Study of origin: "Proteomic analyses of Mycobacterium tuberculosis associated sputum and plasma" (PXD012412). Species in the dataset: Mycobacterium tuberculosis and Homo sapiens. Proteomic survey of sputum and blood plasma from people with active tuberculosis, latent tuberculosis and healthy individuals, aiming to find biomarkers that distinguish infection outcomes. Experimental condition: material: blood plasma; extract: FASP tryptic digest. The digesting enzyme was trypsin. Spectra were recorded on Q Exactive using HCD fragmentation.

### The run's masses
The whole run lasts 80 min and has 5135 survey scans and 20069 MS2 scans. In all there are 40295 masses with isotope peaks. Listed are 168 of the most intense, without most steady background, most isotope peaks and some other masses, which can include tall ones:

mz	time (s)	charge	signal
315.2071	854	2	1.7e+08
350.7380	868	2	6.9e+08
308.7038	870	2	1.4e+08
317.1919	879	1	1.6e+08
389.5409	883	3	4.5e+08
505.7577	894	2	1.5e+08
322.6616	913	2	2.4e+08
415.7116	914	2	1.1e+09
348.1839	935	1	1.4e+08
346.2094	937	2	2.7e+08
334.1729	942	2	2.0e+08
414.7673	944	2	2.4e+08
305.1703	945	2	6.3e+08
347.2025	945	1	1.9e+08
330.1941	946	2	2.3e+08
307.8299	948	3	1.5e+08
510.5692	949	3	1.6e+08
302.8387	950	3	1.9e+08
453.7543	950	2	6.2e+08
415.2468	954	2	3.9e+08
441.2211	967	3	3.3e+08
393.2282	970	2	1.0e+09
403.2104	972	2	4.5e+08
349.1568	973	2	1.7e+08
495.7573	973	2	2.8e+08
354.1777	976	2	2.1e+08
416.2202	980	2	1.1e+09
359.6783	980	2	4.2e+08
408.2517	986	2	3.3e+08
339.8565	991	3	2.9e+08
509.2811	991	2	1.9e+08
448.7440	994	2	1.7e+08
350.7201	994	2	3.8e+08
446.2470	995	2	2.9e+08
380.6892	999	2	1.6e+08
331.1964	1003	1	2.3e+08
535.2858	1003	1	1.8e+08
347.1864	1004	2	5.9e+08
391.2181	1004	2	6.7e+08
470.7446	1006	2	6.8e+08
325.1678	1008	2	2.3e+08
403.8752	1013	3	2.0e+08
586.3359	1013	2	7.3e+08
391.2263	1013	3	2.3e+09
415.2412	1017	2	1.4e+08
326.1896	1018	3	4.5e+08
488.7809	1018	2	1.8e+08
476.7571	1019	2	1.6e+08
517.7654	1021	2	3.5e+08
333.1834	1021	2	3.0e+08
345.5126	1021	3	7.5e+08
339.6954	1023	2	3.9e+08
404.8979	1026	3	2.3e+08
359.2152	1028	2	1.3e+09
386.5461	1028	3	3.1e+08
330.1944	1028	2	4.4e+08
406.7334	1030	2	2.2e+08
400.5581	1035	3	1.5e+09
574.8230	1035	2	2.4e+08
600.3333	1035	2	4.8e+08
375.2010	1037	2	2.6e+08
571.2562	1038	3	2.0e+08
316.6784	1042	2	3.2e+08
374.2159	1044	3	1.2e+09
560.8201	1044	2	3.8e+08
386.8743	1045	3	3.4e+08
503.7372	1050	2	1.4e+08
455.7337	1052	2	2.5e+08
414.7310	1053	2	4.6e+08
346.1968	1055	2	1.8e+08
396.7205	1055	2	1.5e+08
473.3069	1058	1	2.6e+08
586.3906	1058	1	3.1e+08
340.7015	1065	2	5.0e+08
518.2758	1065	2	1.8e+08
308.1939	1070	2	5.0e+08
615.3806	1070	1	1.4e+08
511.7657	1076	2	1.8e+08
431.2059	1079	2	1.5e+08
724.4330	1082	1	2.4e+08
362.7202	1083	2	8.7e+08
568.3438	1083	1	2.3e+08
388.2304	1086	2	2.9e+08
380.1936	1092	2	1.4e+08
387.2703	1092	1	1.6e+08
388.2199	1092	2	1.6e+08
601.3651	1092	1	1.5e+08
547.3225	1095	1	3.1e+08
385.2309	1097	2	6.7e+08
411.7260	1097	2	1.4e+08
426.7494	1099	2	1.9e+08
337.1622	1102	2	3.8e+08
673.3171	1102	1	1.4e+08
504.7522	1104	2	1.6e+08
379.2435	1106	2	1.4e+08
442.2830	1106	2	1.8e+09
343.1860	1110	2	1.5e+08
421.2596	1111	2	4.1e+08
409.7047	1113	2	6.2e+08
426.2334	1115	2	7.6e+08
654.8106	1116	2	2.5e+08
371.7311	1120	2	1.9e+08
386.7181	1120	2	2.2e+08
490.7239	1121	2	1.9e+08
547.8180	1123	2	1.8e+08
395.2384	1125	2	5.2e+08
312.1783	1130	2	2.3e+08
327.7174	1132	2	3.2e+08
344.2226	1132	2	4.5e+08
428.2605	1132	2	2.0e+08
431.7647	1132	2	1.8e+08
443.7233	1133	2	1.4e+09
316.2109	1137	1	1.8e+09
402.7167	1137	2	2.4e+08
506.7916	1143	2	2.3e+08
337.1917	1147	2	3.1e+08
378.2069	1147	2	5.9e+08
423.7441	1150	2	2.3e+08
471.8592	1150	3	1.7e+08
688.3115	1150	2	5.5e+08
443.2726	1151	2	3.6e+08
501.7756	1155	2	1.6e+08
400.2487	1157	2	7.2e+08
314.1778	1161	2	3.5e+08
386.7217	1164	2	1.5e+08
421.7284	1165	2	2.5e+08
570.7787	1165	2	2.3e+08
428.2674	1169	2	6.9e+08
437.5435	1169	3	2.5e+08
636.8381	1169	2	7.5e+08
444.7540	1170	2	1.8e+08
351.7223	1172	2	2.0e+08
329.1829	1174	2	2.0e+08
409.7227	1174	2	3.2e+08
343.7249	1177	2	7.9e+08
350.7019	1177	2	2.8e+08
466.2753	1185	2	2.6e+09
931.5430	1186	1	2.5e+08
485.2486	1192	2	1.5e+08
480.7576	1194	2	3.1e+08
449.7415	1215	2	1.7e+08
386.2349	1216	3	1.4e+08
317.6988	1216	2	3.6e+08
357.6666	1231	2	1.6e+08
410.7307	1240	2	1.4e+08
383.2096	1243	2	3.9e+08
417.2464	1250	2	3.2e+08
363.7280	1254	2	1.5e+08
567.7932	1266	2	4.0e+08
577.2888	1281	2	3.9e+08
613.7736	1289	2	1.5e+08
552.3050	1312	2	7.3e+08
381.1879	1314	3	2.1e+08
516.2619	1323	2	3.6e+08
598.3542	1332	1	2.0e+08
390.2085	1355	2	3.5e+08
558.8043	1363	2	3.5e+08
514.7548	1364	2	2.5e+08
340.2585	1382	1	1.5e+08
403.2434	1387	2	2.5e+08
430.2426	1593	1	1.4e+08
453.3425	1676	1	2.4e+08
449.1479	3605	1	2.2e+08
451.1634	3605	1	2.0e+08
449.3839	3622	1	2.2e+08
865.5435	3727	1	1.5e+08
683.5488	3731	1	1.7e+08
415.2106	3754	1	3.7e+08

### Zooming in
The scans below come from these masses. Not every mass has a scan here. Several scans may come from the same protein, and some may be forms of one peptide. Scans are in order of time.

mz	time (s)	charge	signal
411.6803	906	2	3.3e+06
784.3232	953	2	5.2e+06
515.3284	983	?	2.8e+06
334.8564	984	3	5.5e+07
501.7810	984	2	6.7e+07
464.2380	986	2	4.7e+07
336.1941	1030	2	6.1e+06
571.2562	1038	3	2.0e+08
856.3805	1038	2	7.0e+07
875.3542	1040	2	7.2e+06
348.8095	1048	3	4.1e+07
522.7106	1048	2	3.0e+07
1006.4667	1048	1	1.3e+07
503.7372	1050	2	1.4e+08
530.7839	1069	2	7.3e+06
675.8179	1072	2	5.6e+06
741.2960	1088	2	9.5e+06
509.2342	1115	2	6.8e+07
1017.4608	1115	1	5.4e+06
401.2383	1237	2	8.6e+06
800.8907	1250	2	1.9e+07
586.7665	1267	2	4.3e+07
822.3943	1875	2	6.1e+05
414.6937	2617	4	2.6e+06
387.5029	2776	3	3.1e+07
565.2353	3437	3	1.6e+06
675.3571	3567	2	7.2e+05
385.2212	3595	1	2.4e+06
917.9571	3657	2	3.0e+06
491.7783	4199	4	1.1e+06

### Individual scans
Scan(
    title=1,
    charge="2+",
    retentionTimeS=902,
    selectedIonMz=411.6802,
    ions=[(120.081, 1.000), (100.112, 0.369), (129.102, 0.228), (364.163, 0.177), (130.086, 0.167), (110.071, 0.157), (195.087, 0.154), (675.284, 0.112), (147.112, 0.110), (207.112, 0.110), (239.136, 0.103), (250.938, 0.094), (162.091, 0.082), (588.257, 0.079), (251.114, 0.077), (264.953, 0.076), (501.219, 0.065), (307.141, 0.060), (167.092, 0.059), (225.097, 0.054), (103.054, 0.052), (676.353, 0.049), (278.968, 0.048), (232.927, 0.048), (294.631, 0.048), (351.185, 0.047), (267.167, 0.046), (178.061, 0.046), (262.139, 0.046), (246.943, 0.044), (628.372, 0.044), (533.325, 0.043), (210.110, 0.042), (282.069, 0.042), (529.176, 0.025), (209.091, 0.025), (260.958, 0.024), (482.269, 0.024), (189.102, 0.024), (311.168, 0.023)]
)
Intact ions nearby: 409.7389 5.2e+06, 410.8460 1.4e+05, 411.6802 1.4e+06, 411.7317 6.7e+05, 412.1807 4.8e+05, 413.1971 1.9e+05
Sequence: FSSHGC(cam)K (almost certain, 99%)
From: Complement component C7 (C7, P10643)
Labelled peaks: immonium H 110.071; immonium F 120.081; y1-H2O 129.102; y1-NH3 130.086; y1 147.112; HG-CO internal 167.092; HG internal 195.087; a2 207.112; SH internal 225.097; y4++ 251.114; y5++ 294.631; y2 307.141; y3 364.163; y4 501.219; y5 588.257; y6 675.284

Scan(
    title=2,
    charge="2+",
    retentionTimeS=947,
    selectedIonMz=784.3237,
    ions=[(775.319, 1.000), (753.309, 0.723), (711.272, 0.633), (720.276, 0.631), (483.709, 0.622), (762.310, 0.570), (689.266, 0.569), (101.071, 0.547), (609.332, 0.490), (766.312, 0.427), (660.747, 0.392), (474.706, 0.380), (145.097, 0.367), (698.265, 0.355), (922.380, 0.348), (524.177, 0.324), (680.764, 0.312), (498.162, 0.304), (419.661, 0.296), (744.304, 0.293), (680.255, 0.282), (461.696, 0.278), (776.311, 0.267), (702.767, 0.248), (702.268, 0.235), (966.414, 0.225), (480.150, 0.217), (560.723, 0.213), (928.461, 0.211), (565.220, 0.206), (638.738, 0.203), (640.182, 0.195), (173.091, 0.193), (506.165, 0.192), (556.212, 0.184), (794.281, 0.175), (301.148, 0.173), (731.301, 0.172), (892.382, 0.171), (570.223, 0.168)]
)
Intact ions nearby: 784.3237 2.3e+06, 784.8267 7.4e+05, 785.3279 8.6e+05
Sequence: none found

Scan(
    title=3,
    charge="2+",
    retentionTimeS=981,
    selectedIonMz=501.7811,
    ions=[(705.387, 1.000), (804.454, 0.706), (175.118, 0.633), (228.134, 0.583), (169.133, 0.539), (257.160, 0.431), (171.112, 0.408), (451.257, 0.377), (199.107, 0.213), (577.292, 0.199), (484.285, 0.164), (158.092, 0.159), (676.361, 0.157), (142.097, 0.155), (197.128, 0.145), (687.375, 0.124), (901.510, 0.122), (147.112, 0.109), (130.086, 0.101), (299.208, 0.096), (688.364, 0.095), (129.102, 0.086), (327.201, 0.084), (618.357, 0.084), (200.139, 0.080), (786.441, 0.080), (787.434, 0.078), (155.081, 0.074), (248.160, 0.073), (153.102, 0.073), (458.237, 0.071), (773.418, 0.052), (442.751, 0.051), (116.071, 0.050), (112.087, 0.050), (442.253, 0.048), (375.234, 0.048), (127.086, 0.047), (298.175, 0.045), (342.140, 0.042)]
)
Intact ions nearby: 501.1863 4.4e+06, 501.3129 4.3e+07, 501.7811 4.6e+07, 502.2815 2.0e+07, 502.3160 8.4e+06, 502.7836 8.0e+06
Sequence: TPVSDRVTK (almost certain, 99%)
From: Albumin (ALB, P02768)
Labelled peaks: immonium R-NH3 112.087; y1-H2O 129.102; y1-NH3 130.086; y1 147.112; PV-CO internal 169.133; a2 171.112; PV internal 197.128; b2 199.107; y2 248.160; b3 298.175; y8-H2O++ 442.253; y8-H2O++ 13C 442.751; y8++ 451.257; VSDR internal 458.237; y5 618.357; y6-H2O 687.375; y6-NH3 688.364; y6 705.387; y7-H2O 786.441; y7-NH3 787.434; y7 804.454; y8 901.510

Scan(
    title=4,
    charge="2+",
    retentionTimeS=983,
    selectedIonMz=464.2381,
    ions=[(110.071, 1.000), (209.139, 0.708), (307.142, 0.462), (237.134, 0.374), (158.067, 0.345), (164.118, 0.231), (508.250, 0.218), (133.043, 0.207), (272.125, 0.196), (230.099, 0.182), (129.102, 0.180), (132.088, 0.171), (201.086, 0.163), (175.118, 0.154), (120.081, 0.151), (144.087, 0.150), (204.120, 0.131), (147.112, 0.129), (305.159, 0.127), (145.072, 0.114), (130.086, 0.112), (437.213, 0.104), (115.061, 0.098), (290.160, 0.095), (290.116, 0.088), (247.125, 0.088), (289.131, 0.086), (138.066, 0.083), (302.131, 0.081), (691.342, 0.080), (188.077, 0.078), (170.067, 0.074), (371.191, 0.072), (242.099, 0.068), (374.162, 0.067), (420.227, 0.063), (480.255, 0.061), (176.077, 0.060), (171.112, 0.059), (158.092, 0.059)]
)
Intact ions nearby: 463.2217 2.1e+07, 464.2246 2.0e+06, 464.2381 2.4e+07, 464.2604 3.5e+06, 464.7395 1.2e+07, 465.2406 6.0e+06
Sequence: HVAEAIC(cam)K (almost certain, 99%)
From: Apolipoprotein B-100 (APOB, P04114)
Labelled peaks: immonium H 110.071; y1-H2O 129.102; y1-NH3 130.086; immonium C(cam) 133.043; y1 147.112; VA internal 171.112; AE internal 201.086; a2 209.139; b2 237.134; AEA internal 272.125; y2-H2O 289.131; y2-NH3 290.116; b3-H2O 290.160; y2 307.142; VAEA internal 371.191; y3 420.227; b4 437.213; a5 480.255; b5 508.250; y6 691.342

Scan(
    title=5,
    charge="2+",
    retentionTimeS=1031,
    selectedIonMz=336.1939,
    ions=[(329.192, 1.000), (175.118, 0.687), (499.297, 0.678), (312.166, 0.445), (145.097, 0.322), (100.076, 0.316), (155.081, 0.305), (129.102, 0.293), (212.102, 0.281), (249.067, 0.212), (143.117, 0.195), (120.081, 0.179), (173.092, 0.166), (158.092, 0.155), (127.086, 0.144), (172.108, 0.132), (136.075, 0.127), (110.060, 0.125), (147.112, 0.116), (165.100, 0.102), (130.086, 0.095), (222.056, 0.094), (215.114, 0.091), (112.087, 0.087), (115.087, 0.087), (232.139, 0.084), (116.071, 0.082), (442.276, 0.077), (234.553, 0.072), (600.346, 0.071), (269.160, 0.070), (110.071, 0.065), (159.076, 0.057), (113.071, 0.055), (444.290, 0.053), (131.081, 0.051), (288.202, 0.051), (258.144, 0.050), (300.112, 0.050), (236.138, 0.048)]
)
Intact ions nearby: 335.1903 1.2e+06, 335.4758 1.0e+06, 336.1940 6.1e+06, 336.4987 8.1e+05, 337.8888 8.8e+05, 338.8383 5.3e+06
Sequence: ATGIPGR (about even, 50%); ATGLPGR (about even, 50%)
Leucine and isoleucine cannot be told apart here.
From: Collagen alpha-1(IX) chain (COL9A1, P20849)
Labelled peaks (best match): immonium R-NH3 112.087; TG-CO internal 131.081; a2 145.097; b2-H2O 155.081; y1-NH3 158.092; TG internal 159.076; b2 173.092; y1 175.118; b3-H2O 212.102; y2-NH3 215.114; y2 232.139; y3-NH3 312.166; y3 329.192; y4 442.276; y5 499.297; y6 600.346

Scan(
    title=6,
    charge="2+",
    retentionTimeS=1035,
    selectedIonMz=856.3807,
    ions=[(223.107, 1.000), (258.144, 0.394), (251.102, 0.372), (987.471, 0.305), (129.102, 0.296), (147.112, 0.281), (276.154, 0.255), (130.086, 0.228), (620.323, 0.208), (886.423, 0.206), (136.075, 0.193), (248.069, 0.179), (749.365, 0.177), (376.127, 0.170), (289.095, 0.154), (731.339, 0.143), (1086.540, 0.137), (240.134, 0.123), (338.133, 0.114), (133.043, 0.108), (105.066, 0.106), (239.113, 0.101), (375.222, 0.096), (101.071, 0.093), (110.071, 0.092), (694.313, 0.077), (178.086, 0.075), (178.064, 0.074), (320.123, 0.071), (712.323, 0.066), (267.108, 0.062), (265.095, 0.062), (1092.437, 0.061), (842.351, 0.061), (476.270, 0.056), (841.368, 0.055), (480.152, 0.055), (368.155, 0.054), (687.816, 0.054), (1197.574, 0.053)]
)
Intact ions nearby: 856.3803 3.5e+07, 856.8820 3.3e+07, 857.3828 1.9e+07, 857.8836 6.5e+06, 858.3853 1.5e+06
Sequence: SYSC(cam)QVTHEGSTVEK (almost certain, 99%)
From: Immunoglobulin lambda constant 2 (IGLC2, P0DOY2) (or a close relative)
Labelled peaks: immonium Q 101.071; immonium H 110.071; y1-H2O 129.102; y1-NH3 130.086; immonium C(cam) 133.043; immonium Y 136.075; y1 147.112; a2 223.107; TH internal 239.113; SC(cam) internal 248.069; b2 251.102; y2-H2O 258.144; HE internal 267.108; y2 276.154; C(cam)Q internal 289.095; b3-H2O 320.123; b3 338.133; THE internal 368.155; y3 375.222; SC(cam)Q internal 376.127; y4 476.270; b4-H2O 480.152; y6 620.323; y12++ 687.816; y13++ 731.339; y7 749.365; y8 886.423; y9 987.471; y10 1086.540; b9 1092.437; y11-NH3 1197.574

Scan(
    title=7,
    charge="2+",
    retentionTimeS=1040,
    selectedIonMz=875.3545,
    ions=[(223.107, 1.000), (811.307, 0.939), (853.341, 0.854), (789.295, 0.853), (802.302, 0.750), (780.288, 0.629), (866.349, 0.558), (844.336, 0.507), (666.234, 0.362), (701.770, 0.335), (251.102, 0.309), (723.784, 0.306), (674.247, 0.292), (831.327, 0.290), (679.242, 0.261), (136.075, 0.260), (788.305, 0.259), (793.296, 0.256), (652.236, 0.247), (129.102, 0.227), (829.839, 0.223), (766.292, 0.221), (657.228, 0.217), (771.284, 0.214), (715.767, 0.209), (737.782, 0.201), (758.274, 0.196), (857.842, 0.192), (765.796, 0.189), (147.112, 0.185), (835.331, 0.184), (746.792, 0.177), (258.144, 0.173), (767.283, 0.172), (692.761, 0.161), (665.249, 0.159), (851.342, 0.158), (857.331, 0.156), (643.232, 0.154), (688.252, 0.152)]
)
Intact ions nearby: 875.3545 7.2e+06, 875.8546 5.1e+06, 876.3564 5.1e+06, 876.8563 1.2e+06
Sequence: unknown

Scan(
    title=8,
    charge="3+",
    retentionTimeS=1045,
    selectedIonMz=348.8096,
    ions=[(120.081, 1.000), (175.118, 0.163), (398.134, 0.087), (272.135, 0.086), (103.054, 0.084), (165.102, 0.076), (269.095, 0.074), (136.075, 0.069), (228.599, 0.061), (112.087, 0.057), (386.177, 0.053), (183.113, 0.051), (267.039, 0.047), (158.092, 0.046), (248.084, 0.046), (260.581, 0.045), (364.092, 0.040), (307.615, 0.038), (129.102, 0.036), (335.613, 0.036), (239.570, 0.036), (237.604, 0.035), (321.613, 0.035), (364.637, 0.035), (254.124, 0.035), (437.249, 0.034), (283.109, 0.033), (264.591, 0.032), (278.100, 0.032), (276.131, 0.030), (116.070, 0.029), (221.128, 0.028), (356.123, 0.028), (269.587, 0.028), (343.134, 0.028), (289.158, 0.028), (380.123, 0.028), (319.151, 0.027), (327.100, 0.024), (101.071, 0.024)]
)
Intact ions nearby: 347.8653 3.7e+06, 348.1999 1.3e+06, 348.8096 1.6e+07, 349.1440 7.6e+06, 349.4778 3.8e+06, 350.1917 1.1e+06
Sequence: FQVDNNNR with a calcium ion in place of two protons (+37.947 Da); the site is not settled (highly likely, 90%)
From: Alpha-2-macroglobulin (A2M, P01023)
Labelled peaks: immonium Q 101.071; immonium R-NH3 112.087; immonium F 120.081; y1-NH3 158.092; y1 175.118; y2-NH3 272.135; b2 276.131; y2 289.158; y5-NH3++ 327.100; y5++ 335.613; p-NH3+++ 343.134; y3-NH3 386.177

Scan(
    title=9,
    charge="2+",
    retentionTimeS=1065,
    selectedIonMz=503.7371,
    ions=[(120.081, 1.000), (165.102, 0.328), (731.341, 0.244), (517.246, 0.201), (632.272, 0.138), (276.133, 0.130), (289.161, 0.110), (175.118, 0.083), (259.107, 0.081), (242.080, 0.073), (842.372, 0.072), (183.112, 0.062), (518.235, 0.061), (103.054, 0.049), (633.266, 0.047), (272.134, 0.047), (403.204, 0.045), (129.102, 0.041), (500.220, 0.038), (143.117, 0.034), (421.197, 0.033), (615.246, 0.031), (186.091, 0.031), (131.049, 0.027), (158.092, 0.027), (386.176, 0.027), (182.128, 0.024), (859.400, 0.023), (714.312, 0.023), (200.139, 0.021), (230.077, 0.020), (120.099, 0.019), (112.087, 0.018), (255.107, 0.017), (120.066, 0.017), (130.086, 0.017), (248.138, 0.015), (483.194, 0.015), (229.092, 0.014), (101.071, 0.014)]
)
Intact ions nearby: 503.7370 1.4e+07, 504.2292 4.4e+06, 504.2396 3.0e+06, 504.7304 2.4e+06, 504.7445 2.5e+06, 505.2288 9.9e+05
Compared with scan 8, the neutral mass is about 37.95 Da lighter. Shared peaks include scan 8's b2, y1 and y2.
Sequence: FQVDNNNR (almost certain, 99%)
From: Alpha-2-macroglobulin (A2M, P01023)
Labelled peaks: immonium Q 101.071; immonium R-NH3 112.087; immonium F 120.081; y1-NH3 158.092; y1 175.118; NN internal 229.092; DN internal 230.077; a2 248.138; b2-NH3 259.107; y2-NH3 272.134; b2 276.133; y2 289.161; y3-NH3 386.176; y3 403.204; y7-H2O++ 421.197; y4-NH3 500.220; y4 517.246; y5-NH3 615.246; y5 632.272; y6-NH3 714.312; y6 731.341; y7-NH3 842.372; y7 859.400

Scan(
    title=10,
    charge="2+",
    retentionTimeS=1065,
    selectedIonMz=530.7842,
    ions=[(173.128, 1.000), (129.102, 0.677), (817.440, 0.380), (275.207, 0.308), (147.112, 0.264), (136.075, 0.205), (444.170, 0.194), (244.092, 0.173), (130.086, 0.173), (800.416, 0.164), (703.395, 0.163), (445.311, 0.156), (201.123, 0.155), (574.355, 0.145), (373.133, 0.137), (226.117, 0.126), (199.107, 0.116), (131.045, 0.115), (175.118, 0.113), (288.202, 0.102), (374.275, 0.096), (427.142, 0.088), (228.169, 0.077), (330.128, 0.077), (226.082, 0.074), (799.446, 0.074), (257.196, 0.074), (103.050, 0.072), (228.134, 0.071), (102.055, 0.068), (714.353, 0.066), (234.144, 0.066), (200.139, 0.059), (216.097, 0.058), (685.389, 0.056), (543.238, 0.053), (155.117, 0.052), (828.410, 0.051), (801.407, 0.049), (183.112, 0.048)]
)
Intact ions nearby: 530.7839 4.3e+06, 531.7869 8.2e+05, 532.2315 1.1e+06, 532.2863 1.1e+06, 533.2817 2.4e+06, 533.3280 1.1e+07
Sequence: (carb)-SLNEEAVKK (highly likely, 90%)
From: Alpha-2-macroglobulin (A2M, P01023)
Labelled peaks: immonium E 102.055; a1 103.050; y1-H2O 129.102; y1-NH3 130.086; b1 131.045; y1 147.112; b2-H2O 226.117; y2-H2O 257.196; y2 275.207; EEA internal 330.128; NEE internal 373.133; y3 374.275; NEEA internal 444.170; y4 445.311; y5 574.355; y6-H2O 685.389; y6 703.395; y7-NH3 800.416; y7 817.440

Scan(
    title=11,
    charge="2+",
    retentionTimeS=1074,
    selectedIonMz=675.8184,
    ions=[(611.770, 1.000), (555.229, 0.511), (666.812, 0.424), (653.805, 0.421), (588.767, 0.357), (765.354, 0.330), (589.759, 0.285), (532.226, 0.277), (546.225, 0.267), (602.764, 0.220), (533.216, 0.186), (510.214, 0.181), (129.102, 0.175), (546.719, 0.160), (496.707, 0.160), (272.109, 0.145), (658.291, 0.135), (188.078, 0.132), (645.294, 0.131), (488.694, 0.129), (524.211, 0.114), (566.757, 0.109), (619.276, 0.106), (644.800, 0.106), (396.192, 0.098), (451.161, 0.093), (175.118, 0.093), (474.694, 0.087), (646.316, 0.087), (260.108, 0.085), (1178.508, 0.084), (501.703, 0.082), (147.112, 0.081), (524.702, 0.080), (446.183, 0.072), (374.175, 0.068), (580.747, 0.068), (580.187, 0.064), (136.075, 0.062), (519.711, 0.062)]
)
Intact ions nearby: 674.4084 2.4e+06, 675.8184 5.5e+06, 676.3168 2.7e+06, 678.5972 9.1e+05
Sequence: LGNQEPGGQTALK and a calcium ion in place of two protons (+37.947 Da), position not fixed by the fragments (about even, 40%)
From: Alpha-2-antiplasmin (SERPINF2, P08697), if the peptide is right
Labelled peaks: y1-H2O 129.102; y1 147.112; b4-NH3 396.192; y12++ 619.276; p-H2O++ 666.812

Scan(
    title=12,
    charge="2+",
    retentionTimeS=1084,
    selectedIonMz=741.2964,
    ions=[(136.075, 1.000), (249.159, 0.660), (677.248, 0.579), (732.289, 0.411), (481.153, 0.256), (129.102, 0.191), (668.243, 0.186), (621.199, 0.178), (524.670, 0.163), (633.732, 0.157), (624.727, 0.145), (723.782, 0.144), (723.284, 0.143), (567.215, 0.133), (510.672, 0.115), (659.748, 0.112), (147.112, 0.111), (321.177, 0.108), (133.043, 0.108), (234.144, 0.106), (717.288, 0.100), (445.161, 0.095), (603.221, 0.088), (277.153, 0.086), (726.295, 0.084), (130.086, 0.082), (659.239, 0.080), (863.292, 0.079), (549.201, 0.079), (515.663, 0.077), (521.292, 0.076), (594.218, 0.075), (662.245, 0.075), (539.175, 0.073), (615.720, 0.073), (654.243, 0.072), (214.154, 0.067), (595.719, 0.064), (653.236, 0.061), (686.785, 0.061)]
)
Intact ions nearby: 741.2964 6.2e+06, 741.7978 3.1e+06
Sequence: YIC(cam)ENQDSISSK with a calcium ion in place of two protons (+37.947 Da) (unlocalised) (about even, 40%)
From: Albumin (ALB, P02768), if the peptide is right
Labelled peaks: y1-H2O 129.102; y1-NH3 130.086; immonium C(cam) 133.043; immonium Y 136.075; y1 147.112; y2 234.144; a2 249.159; b2 277.153; y3 321.177; y5 521.292; y10-H2O++ 594.218; y10++ 603.221; p-H2O++ 732.289

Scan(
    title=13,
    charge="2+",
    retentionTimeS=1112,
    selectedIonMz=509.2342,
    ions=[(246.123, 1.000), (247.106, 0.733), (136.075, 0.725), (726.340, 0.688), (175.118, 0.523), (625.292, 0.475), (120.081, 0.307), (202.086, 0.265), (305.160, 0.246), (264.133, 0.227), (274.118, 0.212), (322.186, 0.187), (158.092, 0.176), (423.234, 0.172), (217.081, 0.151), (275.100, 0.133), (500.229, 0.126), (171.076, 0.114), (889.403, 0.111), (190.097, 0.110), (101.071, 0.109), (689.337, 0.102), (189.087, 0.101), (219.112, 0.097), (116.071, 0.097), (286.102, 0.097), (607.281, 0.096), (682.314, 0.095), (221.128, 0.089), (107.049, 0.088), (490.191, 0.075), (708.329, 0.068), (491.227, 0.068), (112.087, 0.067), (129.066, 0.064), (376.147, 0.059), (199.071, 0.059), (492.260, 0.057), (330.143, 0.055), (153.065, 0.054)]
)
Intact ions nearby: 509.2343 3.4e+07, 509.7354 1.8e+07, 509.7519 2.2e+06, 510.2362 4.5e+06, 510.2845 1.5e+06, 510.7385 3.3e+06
Sequence: QYTDSTFR (almost certain, 99%)
From: Ceruloplasmin (CP, P00450)
Labelled peaks: a1 101.071; immonium R-NH3 112.087; immonium F 120.081; immonium Y 136.075; y1-NH3 158.092; ST-H2O internal 171.076; y1 175.118; ST internal 189.087; TD-H2O internal 199.071; TD internal 217.081; a2 264.133; b2-H2O 274.118; b2-NH3 275.100; y2-NH3 305.160; y2 322.186; b3-NH3 376.147; y3 423.234; b4-H2O 490.191; y4-H2O 492.260; p-H2O++ 500.229; y5-H2O 607.281; y5 625.292; y6-H2O 708.329; y6 726.340; y7 889.403

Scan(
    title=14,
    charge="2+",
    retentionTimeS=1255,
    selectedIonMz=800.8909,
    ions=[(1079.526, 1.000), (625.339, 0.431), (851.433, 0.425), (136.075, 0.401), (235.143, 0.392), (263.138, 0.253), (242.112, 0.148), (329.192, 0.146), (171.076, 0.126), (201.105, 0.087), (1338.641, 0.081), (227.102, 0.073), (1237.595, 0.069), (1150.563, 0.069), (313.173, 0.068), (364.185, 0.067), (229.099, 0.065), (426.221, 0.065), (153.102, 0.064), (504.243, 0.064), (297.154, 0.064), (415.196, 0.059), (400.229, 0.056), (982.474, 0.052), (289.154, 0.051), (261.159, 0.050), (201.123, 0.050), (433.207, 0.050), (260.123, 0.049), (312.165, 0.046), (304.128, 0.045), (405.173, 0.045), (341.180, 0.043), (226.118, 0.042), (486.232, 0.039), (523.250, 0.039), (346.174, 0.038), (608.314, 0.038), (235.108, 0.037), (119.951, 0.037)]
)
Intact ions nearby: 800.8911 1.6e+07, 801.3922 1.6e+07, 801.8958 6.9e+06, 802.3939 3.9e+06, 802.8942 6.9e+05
Sequence: YVTSAPMPEPQAPGR (almost certain, 99%)
From: Immunoglobulin heavy constant mu (IGHM, P01871) (or a close relative)
Labelled peaks: immonium Y 136.075; PM-CO internal 201.105; VT internal 201.123; PQ internal 226.118; PE internal 227.102; PM internal 229.099; a2 235.143; TSA-H2O internal 242.112; TSA internal 260.123; b2 263.138; PQA internal 297.154; y3-NH3 312.165; y3 329.192; b3-H2O 346.174; b3 364.185; y4 400.229; y8++ 426.221; b4-H2O 433.207; b5-H2O 504.243; PEPQA internal 523.250; y6-NH3 608.314; y6 625.339; y8 851.433; y9 982.474; y10 1079.526; y11 1150.563; y12 1237.595; y13 1338.641

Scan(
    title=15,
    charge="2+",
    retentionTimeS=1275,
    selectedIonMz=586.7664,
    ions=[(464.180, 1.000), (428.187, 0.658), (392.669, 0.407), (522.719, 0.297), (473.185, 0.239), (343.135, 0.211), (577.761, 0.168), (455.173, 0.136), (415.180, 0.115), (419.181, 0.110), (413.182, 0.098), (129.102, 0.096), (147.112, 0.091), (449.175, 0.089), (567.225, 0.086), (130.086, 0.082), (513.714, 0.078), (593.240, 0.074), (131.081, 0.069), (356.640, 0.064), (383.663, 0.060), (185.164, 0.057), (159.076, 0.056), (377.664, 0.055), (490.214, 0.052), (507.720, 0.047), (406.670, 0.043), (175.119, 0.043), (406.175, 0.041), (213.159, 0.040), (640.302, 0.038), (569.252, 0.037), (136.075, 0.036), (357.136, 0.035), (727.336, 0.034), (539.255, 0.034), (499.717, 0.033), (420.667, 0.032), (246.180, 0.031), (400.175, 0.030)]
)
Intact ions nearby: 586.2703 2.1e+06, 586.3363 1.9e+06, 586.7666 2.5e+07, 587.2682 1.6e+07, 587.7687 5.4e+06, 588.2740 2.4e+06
Sequence: unidentified

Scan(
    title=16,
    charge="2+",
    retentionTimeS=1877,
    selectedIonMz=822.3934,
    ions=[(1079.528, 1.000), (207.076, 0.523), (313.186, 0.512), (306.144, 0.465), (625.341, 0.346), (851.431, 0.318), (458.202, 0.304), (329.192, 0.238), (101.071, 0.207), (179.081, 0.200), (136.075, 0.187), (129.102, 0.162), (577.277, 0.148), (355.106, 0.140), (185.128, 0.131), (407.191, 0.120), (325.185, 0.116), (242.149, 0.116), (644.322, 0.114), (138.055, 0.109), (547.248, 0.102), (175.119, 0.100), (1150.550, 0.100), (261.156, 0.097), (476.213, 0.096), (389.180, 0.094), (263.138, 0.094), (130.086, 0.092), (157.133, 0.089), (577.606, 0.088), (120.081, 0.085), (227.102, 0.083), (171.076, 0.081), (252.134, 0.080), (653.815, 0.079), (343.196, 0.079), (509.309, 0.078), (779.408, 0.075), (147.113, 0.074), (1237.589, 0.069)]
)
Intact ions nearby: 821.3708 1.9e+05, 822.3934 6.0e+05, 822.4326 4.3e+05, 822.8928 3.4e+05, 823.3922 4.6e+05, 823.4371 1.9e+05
Compared with scan 14, this peptide measures about 43.01 Da heavier. The peaks in common include scan 14's y3, y6, y8, y10 and y12. Moved by the same mass: scan 14's b2 to 306.144, b3 to 407.191.
Sequence: (carb)-YVTSAPMPEPQAPGR (highly likely, 90%)
From: Immunoglobulin heavy constant mu (IGHM, P01871) (or a close relative)
Labelled peaks: immonium Q 101.071; immonium Y 136.075; y1 175.119; a1 179.081; b1 207.076; PE internal 227.102; b2 306.144; y3 329.192; b3-H2O 389.180; b3 407.191; b4-H2O 476.213; b5-H2O 547.248; y6 625.341; y8 851.431; y10 1079.528; y12 1237.589

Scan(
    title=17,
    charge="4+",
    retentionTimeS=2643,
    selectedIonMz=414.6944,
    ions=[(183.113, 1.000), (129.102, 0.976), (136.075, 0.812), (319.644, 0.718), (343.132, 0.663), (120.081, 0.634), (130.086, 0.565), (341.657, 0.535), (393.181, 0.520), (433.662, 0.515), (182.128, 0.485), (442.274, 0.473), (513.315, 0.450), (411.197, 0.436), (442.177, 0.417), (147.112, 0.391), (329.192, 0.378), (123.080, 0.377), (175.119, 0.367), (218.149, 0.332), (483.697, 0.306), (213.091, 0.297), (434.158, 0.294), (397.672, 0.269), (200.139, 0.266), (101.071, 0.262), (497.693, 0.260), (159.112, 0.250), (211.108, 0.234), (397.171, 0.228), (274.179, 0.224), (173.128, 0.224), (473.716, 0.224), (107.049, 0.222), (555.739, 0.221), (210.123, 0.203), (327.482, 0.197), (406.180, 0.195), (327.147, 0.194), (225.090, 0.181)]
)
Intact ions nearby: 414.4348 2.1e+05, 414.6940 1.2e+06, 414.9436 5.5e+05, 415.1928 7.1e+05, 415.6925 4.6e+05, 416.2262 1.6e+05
Sequence: QVGSGVTTDQVQAEAK + a potassium ion in place of a proton (+37.956 Da) (site open) (about even, 40%)
From: Immunoglobulin heavy constant mu (IGHM, P01871) (or a close relative), if the peptide is right
Labelled peaks: a1 101.071; y1-H2O 129.102; y1-NH3 130.086; y1 147.112; a2 200.139; b2-H2O 210.123; b2-NH3 211.108; y2 218.149; b5-H2O 411.197; y10-H2O++ 555.739

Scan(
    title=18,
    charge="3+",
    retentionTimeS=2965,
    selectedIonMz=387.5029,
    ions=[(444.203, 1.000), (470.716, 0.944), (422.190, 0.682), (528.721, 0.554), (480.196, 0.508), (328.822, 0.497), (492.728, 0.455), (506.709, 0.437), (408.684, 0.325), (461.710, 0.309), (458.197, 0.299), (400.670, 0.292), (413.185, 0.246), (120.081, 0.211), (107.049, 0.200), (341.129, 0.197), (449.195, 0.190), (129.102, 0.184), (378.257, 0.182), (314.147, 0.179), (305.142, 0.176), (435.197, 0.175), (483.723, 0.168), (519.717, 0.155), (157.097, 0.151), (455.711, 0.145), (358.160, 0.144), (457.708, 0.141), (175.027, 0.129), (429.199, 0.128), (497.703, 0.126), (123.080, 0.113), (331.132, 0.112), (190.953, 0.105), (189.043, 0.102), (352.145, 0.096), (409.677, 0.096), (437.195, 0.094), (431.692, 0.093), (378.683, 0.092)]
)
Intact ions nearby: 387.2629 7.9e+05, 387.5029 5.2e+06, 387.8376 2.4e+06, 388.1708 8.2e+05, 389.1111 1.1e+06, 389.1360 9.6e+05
Sequence: SDVM(ox)YTDWK (about even, 55%)
From: Alpha-1-acid glycoprotein 2 (ORM2, P19652), if the peptide is right
Labelled peaks: y1-H2O 129.102; y7-H2O++ 470.716; y8-NH3++ 528.721

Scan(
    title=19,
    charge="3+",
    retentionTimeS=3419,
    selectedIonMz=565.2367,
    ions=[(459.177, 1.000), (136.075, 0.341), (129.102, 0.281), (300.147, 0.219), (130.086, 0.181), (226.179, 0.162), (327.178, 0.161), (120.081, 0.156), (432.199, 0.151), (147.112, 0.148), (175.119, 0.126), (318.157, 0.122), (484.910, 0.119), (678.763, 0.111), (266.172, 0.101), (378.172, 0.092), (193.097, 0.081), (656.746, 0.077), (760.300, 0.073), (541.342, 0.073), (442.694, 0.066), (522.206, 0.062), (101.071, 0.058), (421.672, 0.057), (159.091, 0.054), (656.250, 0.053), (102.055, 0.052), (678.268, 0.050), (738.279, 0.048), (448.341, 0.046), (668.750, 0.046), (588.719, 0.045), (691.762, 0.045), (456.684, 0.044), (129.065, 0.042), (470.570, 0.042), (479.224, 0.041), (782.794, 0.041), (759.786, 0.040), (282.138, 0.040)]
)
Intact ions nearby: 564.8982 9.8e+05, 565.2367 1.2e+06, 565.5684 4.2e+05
Sequence: KPEEEGSAHQDTAEK with a potassium ion in place of a proton (+37.956 Da); the site is not settled (about even, 40%)
From: Targeting protein for Xklp2 (TPX2, Q9ULW0), if the peptide is right
Labelled peaks: immonium Q 101.071; immonium E 102.055; y1-H2O 129.102; y1-NH3 130.086; y1 147.112; y5++ 282.138; b4 522.206

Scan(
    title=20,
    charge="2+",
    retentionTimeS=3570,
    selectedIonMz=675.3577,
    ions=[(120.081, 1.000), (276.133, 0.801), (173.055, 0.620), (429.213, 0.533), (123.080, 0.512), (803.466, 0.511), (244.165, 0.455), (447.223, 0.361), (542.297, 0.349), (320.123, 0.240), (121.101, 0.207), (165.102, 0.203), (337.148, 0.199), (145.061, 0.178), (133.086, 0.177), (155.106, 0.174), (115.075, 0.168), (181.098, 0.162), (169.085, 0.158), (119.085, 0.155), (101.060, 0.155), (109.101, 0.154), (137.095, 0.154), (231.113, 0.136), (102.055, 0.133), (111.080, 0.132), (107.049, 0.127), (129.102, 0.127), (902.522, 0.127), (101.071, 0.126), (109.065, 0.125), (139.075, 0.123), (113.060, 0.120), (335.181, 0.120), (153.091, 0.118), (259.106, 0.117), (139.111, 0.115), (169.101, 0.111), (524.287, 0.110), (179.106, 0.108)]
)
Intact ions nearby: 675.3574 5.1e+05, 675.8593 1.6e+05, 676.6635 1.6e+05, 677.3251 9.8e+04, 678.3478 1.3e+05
Sequence: (carb)-EFQVPTFTIPK (highly likely, 90%)
From: Apolipoprotein B-100 (APOB, P04114)
Labelled peaks: immonium Q 101.071; immonium E 102.055; immonium F 120.081; y1-H2O 129.102; a1 145.061; b1 173.055; y2 244.165; b2 320.123; PTFT internal 447.223; y7 803.466

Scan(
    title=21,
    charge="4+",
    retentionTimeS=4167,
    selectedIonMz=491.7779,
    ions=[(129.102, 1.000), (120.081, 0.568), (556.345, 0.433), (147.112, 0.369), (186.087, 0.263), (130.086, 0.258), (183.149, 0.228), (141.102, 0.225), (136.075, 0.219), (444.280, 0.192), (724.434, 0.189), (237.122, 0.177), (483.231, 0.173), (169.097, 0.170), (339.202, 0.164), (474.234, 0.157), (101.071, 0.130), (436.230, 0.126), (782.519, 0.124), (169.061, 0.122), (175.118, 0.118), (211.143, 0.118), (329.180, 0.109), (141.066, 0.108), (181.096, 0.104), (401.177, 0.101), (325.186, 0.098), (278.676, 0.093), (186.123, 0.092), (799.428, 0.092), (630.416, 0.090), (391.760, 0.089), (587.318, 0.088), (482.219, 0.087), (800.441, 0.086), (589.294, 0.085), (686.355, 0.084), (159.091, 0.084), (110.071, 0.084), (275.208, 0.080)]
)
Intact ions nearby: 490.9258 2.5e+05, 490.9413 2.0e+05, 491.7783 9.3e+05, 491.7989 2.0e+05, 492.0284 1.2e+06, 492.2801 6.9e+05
Sequence: ANAGKPKDPTFIPAPIQAK (about even, 60%)
From: Angiotensinogen (AGT, P01019), if the peptide is right
Labelled peaks: immonium Q 101.071; immonium F 120.081; y1-H2O 129.102; y1-NH3 130.086; y1 147.112; b2-NH3 169.061; b2 186.087; y5++ 278.676; y3-NH3 329.180; PIQ internal 339.202; y5 556.345; y7 724.434

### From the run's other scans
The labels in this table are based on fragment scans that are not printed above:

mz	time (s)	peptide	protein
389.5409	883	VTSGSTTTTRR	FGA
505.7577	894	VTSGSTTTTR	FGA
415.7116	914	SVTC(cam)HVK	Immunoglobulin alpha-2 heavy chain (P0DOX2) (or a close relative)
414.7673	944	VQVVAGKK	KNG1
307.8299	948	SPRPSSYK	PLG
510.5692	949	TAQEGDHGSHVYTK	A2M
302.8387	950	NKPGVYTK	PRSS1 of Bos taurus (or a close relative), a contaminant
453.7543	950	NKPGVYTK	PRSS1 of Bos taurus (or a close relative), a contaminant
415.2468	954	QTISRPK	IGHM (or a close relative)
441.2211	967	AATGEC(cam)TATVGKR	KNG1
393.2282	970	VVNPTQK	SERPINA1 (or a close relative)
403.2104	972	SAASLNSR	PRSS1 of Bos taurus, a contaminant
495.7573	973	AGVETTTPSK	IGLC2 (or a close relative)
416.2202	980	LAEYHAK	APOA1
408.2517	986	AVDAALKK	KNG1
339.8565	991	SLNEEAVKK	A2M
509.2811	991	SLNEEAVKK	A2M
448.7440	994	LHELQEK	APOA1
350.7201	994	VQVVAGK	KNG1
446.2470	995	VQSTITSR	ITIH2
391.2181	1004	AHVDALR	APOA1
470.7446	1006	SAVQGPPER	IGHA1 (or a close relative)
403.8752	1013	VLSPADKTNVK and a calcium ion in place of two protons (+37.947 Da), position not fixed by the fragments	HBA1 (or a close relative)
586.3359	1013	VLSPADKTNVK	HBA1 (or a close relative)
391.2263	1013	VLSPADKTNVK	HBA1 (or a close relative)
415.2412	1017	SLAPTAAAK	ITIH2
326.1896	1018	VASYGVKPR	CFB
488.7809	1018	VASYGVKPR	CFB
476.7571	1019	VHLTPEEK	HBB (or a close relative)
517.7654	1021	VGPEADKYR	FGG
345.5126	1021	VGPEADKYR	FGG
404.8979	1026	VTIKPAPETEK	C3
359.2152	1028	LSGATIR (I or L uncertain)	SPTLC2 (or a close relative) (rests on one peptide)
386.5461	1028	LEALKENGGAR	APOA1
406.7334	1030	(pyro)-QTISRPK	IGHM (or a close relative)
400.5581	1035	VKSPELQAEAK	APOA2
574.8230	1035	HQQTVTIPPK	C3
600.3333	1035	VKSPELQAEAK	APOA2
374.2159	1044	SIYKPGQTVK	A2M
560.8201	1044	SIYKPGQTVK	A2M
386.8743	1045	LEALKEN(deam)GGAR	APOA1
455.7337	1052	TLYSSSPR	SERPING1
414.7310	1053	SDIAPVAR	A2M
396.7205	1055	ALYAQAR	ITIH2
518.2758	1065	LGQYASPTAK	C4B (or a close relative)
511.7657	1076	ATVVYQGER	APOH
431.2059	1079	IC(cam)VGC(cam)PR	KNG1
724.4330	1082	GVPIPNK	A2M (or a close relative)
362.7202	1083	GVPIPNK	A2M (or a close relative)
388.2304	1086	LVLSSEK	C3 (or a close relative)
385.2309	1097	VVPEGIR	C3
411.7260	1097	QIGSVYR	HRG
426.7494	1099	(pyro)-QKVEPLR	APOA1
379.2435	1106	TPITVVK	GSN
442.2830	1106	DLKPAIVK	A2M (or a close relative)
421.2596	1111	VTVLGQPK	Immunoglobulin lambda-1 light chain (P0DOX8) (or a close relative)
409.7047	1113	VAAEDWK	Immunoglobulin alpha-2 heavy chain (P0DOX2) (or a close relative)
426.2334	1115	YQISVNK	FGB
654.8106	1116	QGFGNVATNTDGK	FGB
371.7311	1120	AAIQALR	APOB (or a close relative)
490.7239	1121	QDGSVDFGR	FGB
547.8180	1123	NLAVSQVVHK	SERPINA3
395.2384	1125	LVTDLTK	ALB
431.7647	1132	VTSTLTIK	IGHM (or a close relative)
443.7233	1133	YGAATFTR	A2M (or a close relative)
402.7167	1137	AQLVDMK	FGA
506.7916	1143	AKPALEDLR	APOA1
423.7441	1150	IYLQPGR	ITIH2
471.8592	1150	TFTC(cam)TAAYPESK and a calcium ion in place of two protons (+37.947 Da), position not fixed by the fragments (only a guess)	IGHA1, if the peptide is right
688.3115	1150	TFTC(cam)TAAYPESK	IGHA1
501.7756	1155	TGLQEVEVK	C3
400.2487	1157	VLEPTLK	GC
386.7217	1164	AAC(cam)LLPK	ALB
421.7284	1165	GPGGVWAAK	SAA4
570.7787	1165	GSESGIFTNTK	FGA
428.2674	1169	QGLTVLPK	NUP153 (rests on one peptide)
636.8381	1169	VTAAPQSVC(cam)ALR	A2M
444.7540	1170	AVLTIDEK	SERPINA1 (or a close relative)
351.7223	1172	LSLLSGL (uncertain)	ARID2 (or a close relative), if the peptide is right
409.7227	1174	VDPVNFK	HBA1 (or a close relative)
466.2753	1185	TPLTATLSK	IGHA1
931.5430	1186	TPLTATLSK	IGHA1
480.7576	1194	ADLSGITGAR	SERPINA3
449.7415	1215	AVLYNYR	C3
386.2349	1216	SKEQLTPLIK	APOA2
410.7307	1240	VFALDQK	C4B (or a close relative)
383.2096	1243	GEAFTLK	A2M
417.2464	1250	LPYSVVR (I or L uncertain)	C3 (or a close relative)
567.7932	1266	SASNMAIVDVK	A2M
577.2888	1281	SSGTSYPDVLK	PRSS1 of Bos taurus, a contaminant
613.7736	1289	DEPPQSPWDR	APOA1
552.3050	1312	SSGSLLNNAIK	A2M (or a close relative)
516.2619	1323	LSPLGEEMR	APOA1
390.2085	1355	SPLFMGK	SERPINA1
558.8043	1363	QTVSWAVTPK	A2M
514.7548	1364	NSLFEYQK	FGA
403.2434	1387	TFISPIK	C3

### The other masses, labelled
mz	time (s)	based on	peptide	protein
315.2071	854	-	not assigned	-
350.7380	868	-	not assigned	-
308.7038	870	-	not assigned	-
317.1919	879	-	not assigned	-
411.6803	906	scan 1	FSSHGC(cam)K	C7
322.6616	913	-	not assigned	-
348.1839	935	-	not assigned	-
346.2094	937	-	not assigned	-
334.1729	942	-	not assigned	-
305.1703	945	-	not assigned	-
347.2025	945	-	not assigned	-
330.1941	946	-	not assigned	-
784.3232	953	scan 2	not assigned	-
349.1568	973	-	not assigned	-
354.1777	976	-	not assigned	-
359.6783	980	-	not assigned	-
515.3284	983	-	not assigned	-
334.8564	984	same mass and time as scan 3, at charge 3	TPVSDRVTK	ALB
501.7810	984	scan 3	TPVSDRVTK	ALB
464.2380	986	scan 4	HVAEAIC(cam)K	APOB
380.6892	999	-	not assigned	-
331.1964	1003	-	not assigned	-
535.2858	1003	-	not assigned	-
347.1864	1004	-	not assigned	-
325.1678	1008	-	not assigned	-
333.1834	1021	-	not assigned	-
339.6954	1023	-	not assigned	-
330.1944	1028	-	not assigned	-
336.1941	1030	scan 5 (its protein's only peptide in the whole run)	ATGIPGR (I or L uncertain)	COL9A1 (rests on one peptide)
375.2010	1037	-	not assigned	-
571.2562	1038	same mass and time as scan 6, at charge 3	SYSC(cam)QVTHEGSTVEK	IGLC2 (or a close relative)
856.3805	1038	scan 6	SYSC(cam)QVTHEGSTVEK	IGLC2 (or a close relative)
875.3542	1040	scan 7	not assigned	-
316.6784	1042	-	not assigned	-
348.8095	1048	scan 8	FQVDNNNR with a calcium ion in place of two protons (+37.947 Da); the site is not settled	A2M
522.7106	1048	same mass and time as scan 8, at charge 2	FQVDNNNR plus a calcium ion in place of two protons (+37.947 Da), site not determined	A2M
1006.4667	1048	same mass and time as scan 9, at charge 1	FQVDNNNR	A2M
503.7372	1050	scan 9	FQVDNNNR	A2M
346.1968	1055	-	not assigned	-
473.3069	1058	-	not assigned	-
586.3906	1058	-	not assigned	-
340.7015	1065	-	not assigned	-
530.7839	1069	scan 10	(carb)-SLNEEAVKK	A2M
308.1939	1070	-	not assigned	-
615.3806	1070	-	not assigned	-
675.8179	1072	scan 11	LGNQEPGGQTALK + a calcium ion in place of two protons (+37.947 Da) (site open) (only a guess)	SERPINF2, if the peptide is right
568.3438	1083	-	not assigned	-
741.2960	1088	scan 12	YIC(cam)ENQDSISSK and a calcium ion in place of two protons (+37.947 Da), position not fixed by the fragments (only a guess)	ALB, if the peptide is right
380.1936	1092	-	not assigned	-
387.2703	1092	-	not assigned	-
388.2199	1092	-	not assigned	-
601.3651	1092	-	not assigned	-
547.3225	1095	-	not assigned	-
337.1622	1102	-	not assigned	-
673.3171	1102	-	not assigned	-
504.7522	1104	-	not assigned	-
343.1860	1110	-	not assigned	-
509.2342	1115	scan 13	QYTDSTFR	CP
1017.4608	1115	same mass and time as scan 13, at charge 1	QYTDSTFR	CP
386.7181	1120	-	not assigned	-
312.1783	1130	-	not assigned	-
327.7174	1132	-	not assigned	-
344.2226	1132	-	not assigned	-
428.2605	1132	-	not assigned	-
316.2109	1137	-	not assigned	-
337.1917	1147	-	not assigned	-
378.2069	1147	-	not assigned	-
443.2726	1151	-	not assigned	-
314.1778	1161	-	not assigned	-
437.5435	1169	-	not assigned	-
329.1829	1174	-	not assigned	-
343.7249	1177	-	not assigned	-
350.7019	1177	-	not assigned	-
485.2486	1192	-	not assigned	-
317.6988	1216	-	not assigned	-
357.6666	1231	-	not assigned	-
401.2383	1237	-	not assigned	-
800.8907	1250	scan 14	YVTSAPMPEPQAPGR	IGHM (or a close relative)
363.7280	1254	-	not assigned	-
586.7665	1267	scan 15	not assigned	-
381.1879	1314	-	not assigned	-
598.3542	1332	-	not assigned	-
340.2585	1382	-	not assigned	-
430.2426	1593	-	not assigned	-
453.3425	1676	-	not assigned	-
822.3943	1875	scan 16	(carb)-YVTSAPMPEPQAPGR	IGHM (or a close relative)
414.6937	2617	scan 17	QVGSGVTTDQVQAEAK plus a potassium ion in place of a proton (+37.956 Da), site not determined (only a guess)	IGHM (or a close relative), if the peptide is right
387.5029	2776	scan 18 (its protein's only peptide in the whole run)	SDVM(ox)YTDWK (uncertain)	ORM2, if the peptide is right (rests on one peptide)
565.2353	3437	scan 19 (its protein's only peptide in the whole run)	KPEEEGSAHQDTAEK plus a potassium ion in place of a proton (+37.956 Da), site not determined (only a guess)	TPX2, if the peptide is right (rests on one peptide)
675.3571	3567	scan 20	(carb)-EFQVPTFTIPK	APOB
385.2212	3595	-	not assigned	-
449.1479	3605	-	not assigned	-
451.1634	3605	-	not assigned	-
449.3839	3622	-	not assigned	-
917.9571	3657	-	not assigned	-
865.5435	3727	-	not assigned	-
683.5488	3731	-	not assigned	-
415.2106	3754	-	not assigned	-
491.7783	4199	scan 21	ANAGKPKDPTFIPAPIQAK (uncertain)	AGT, if the peptide is right

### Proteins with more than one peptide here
- Scans 4 and 20: 2 peptides of Apolipoprotein B-100 (APOB, P04114). These scans cover residues 255-262 and 1334-1344 of its 4563 residues.
- Scans 8, 9 and 10: 2 peptides of Alpha-2-macroglobulin (A2M, P01023). These scans cover residues 1169-1177 and 1290-1297 of its 1474 residues.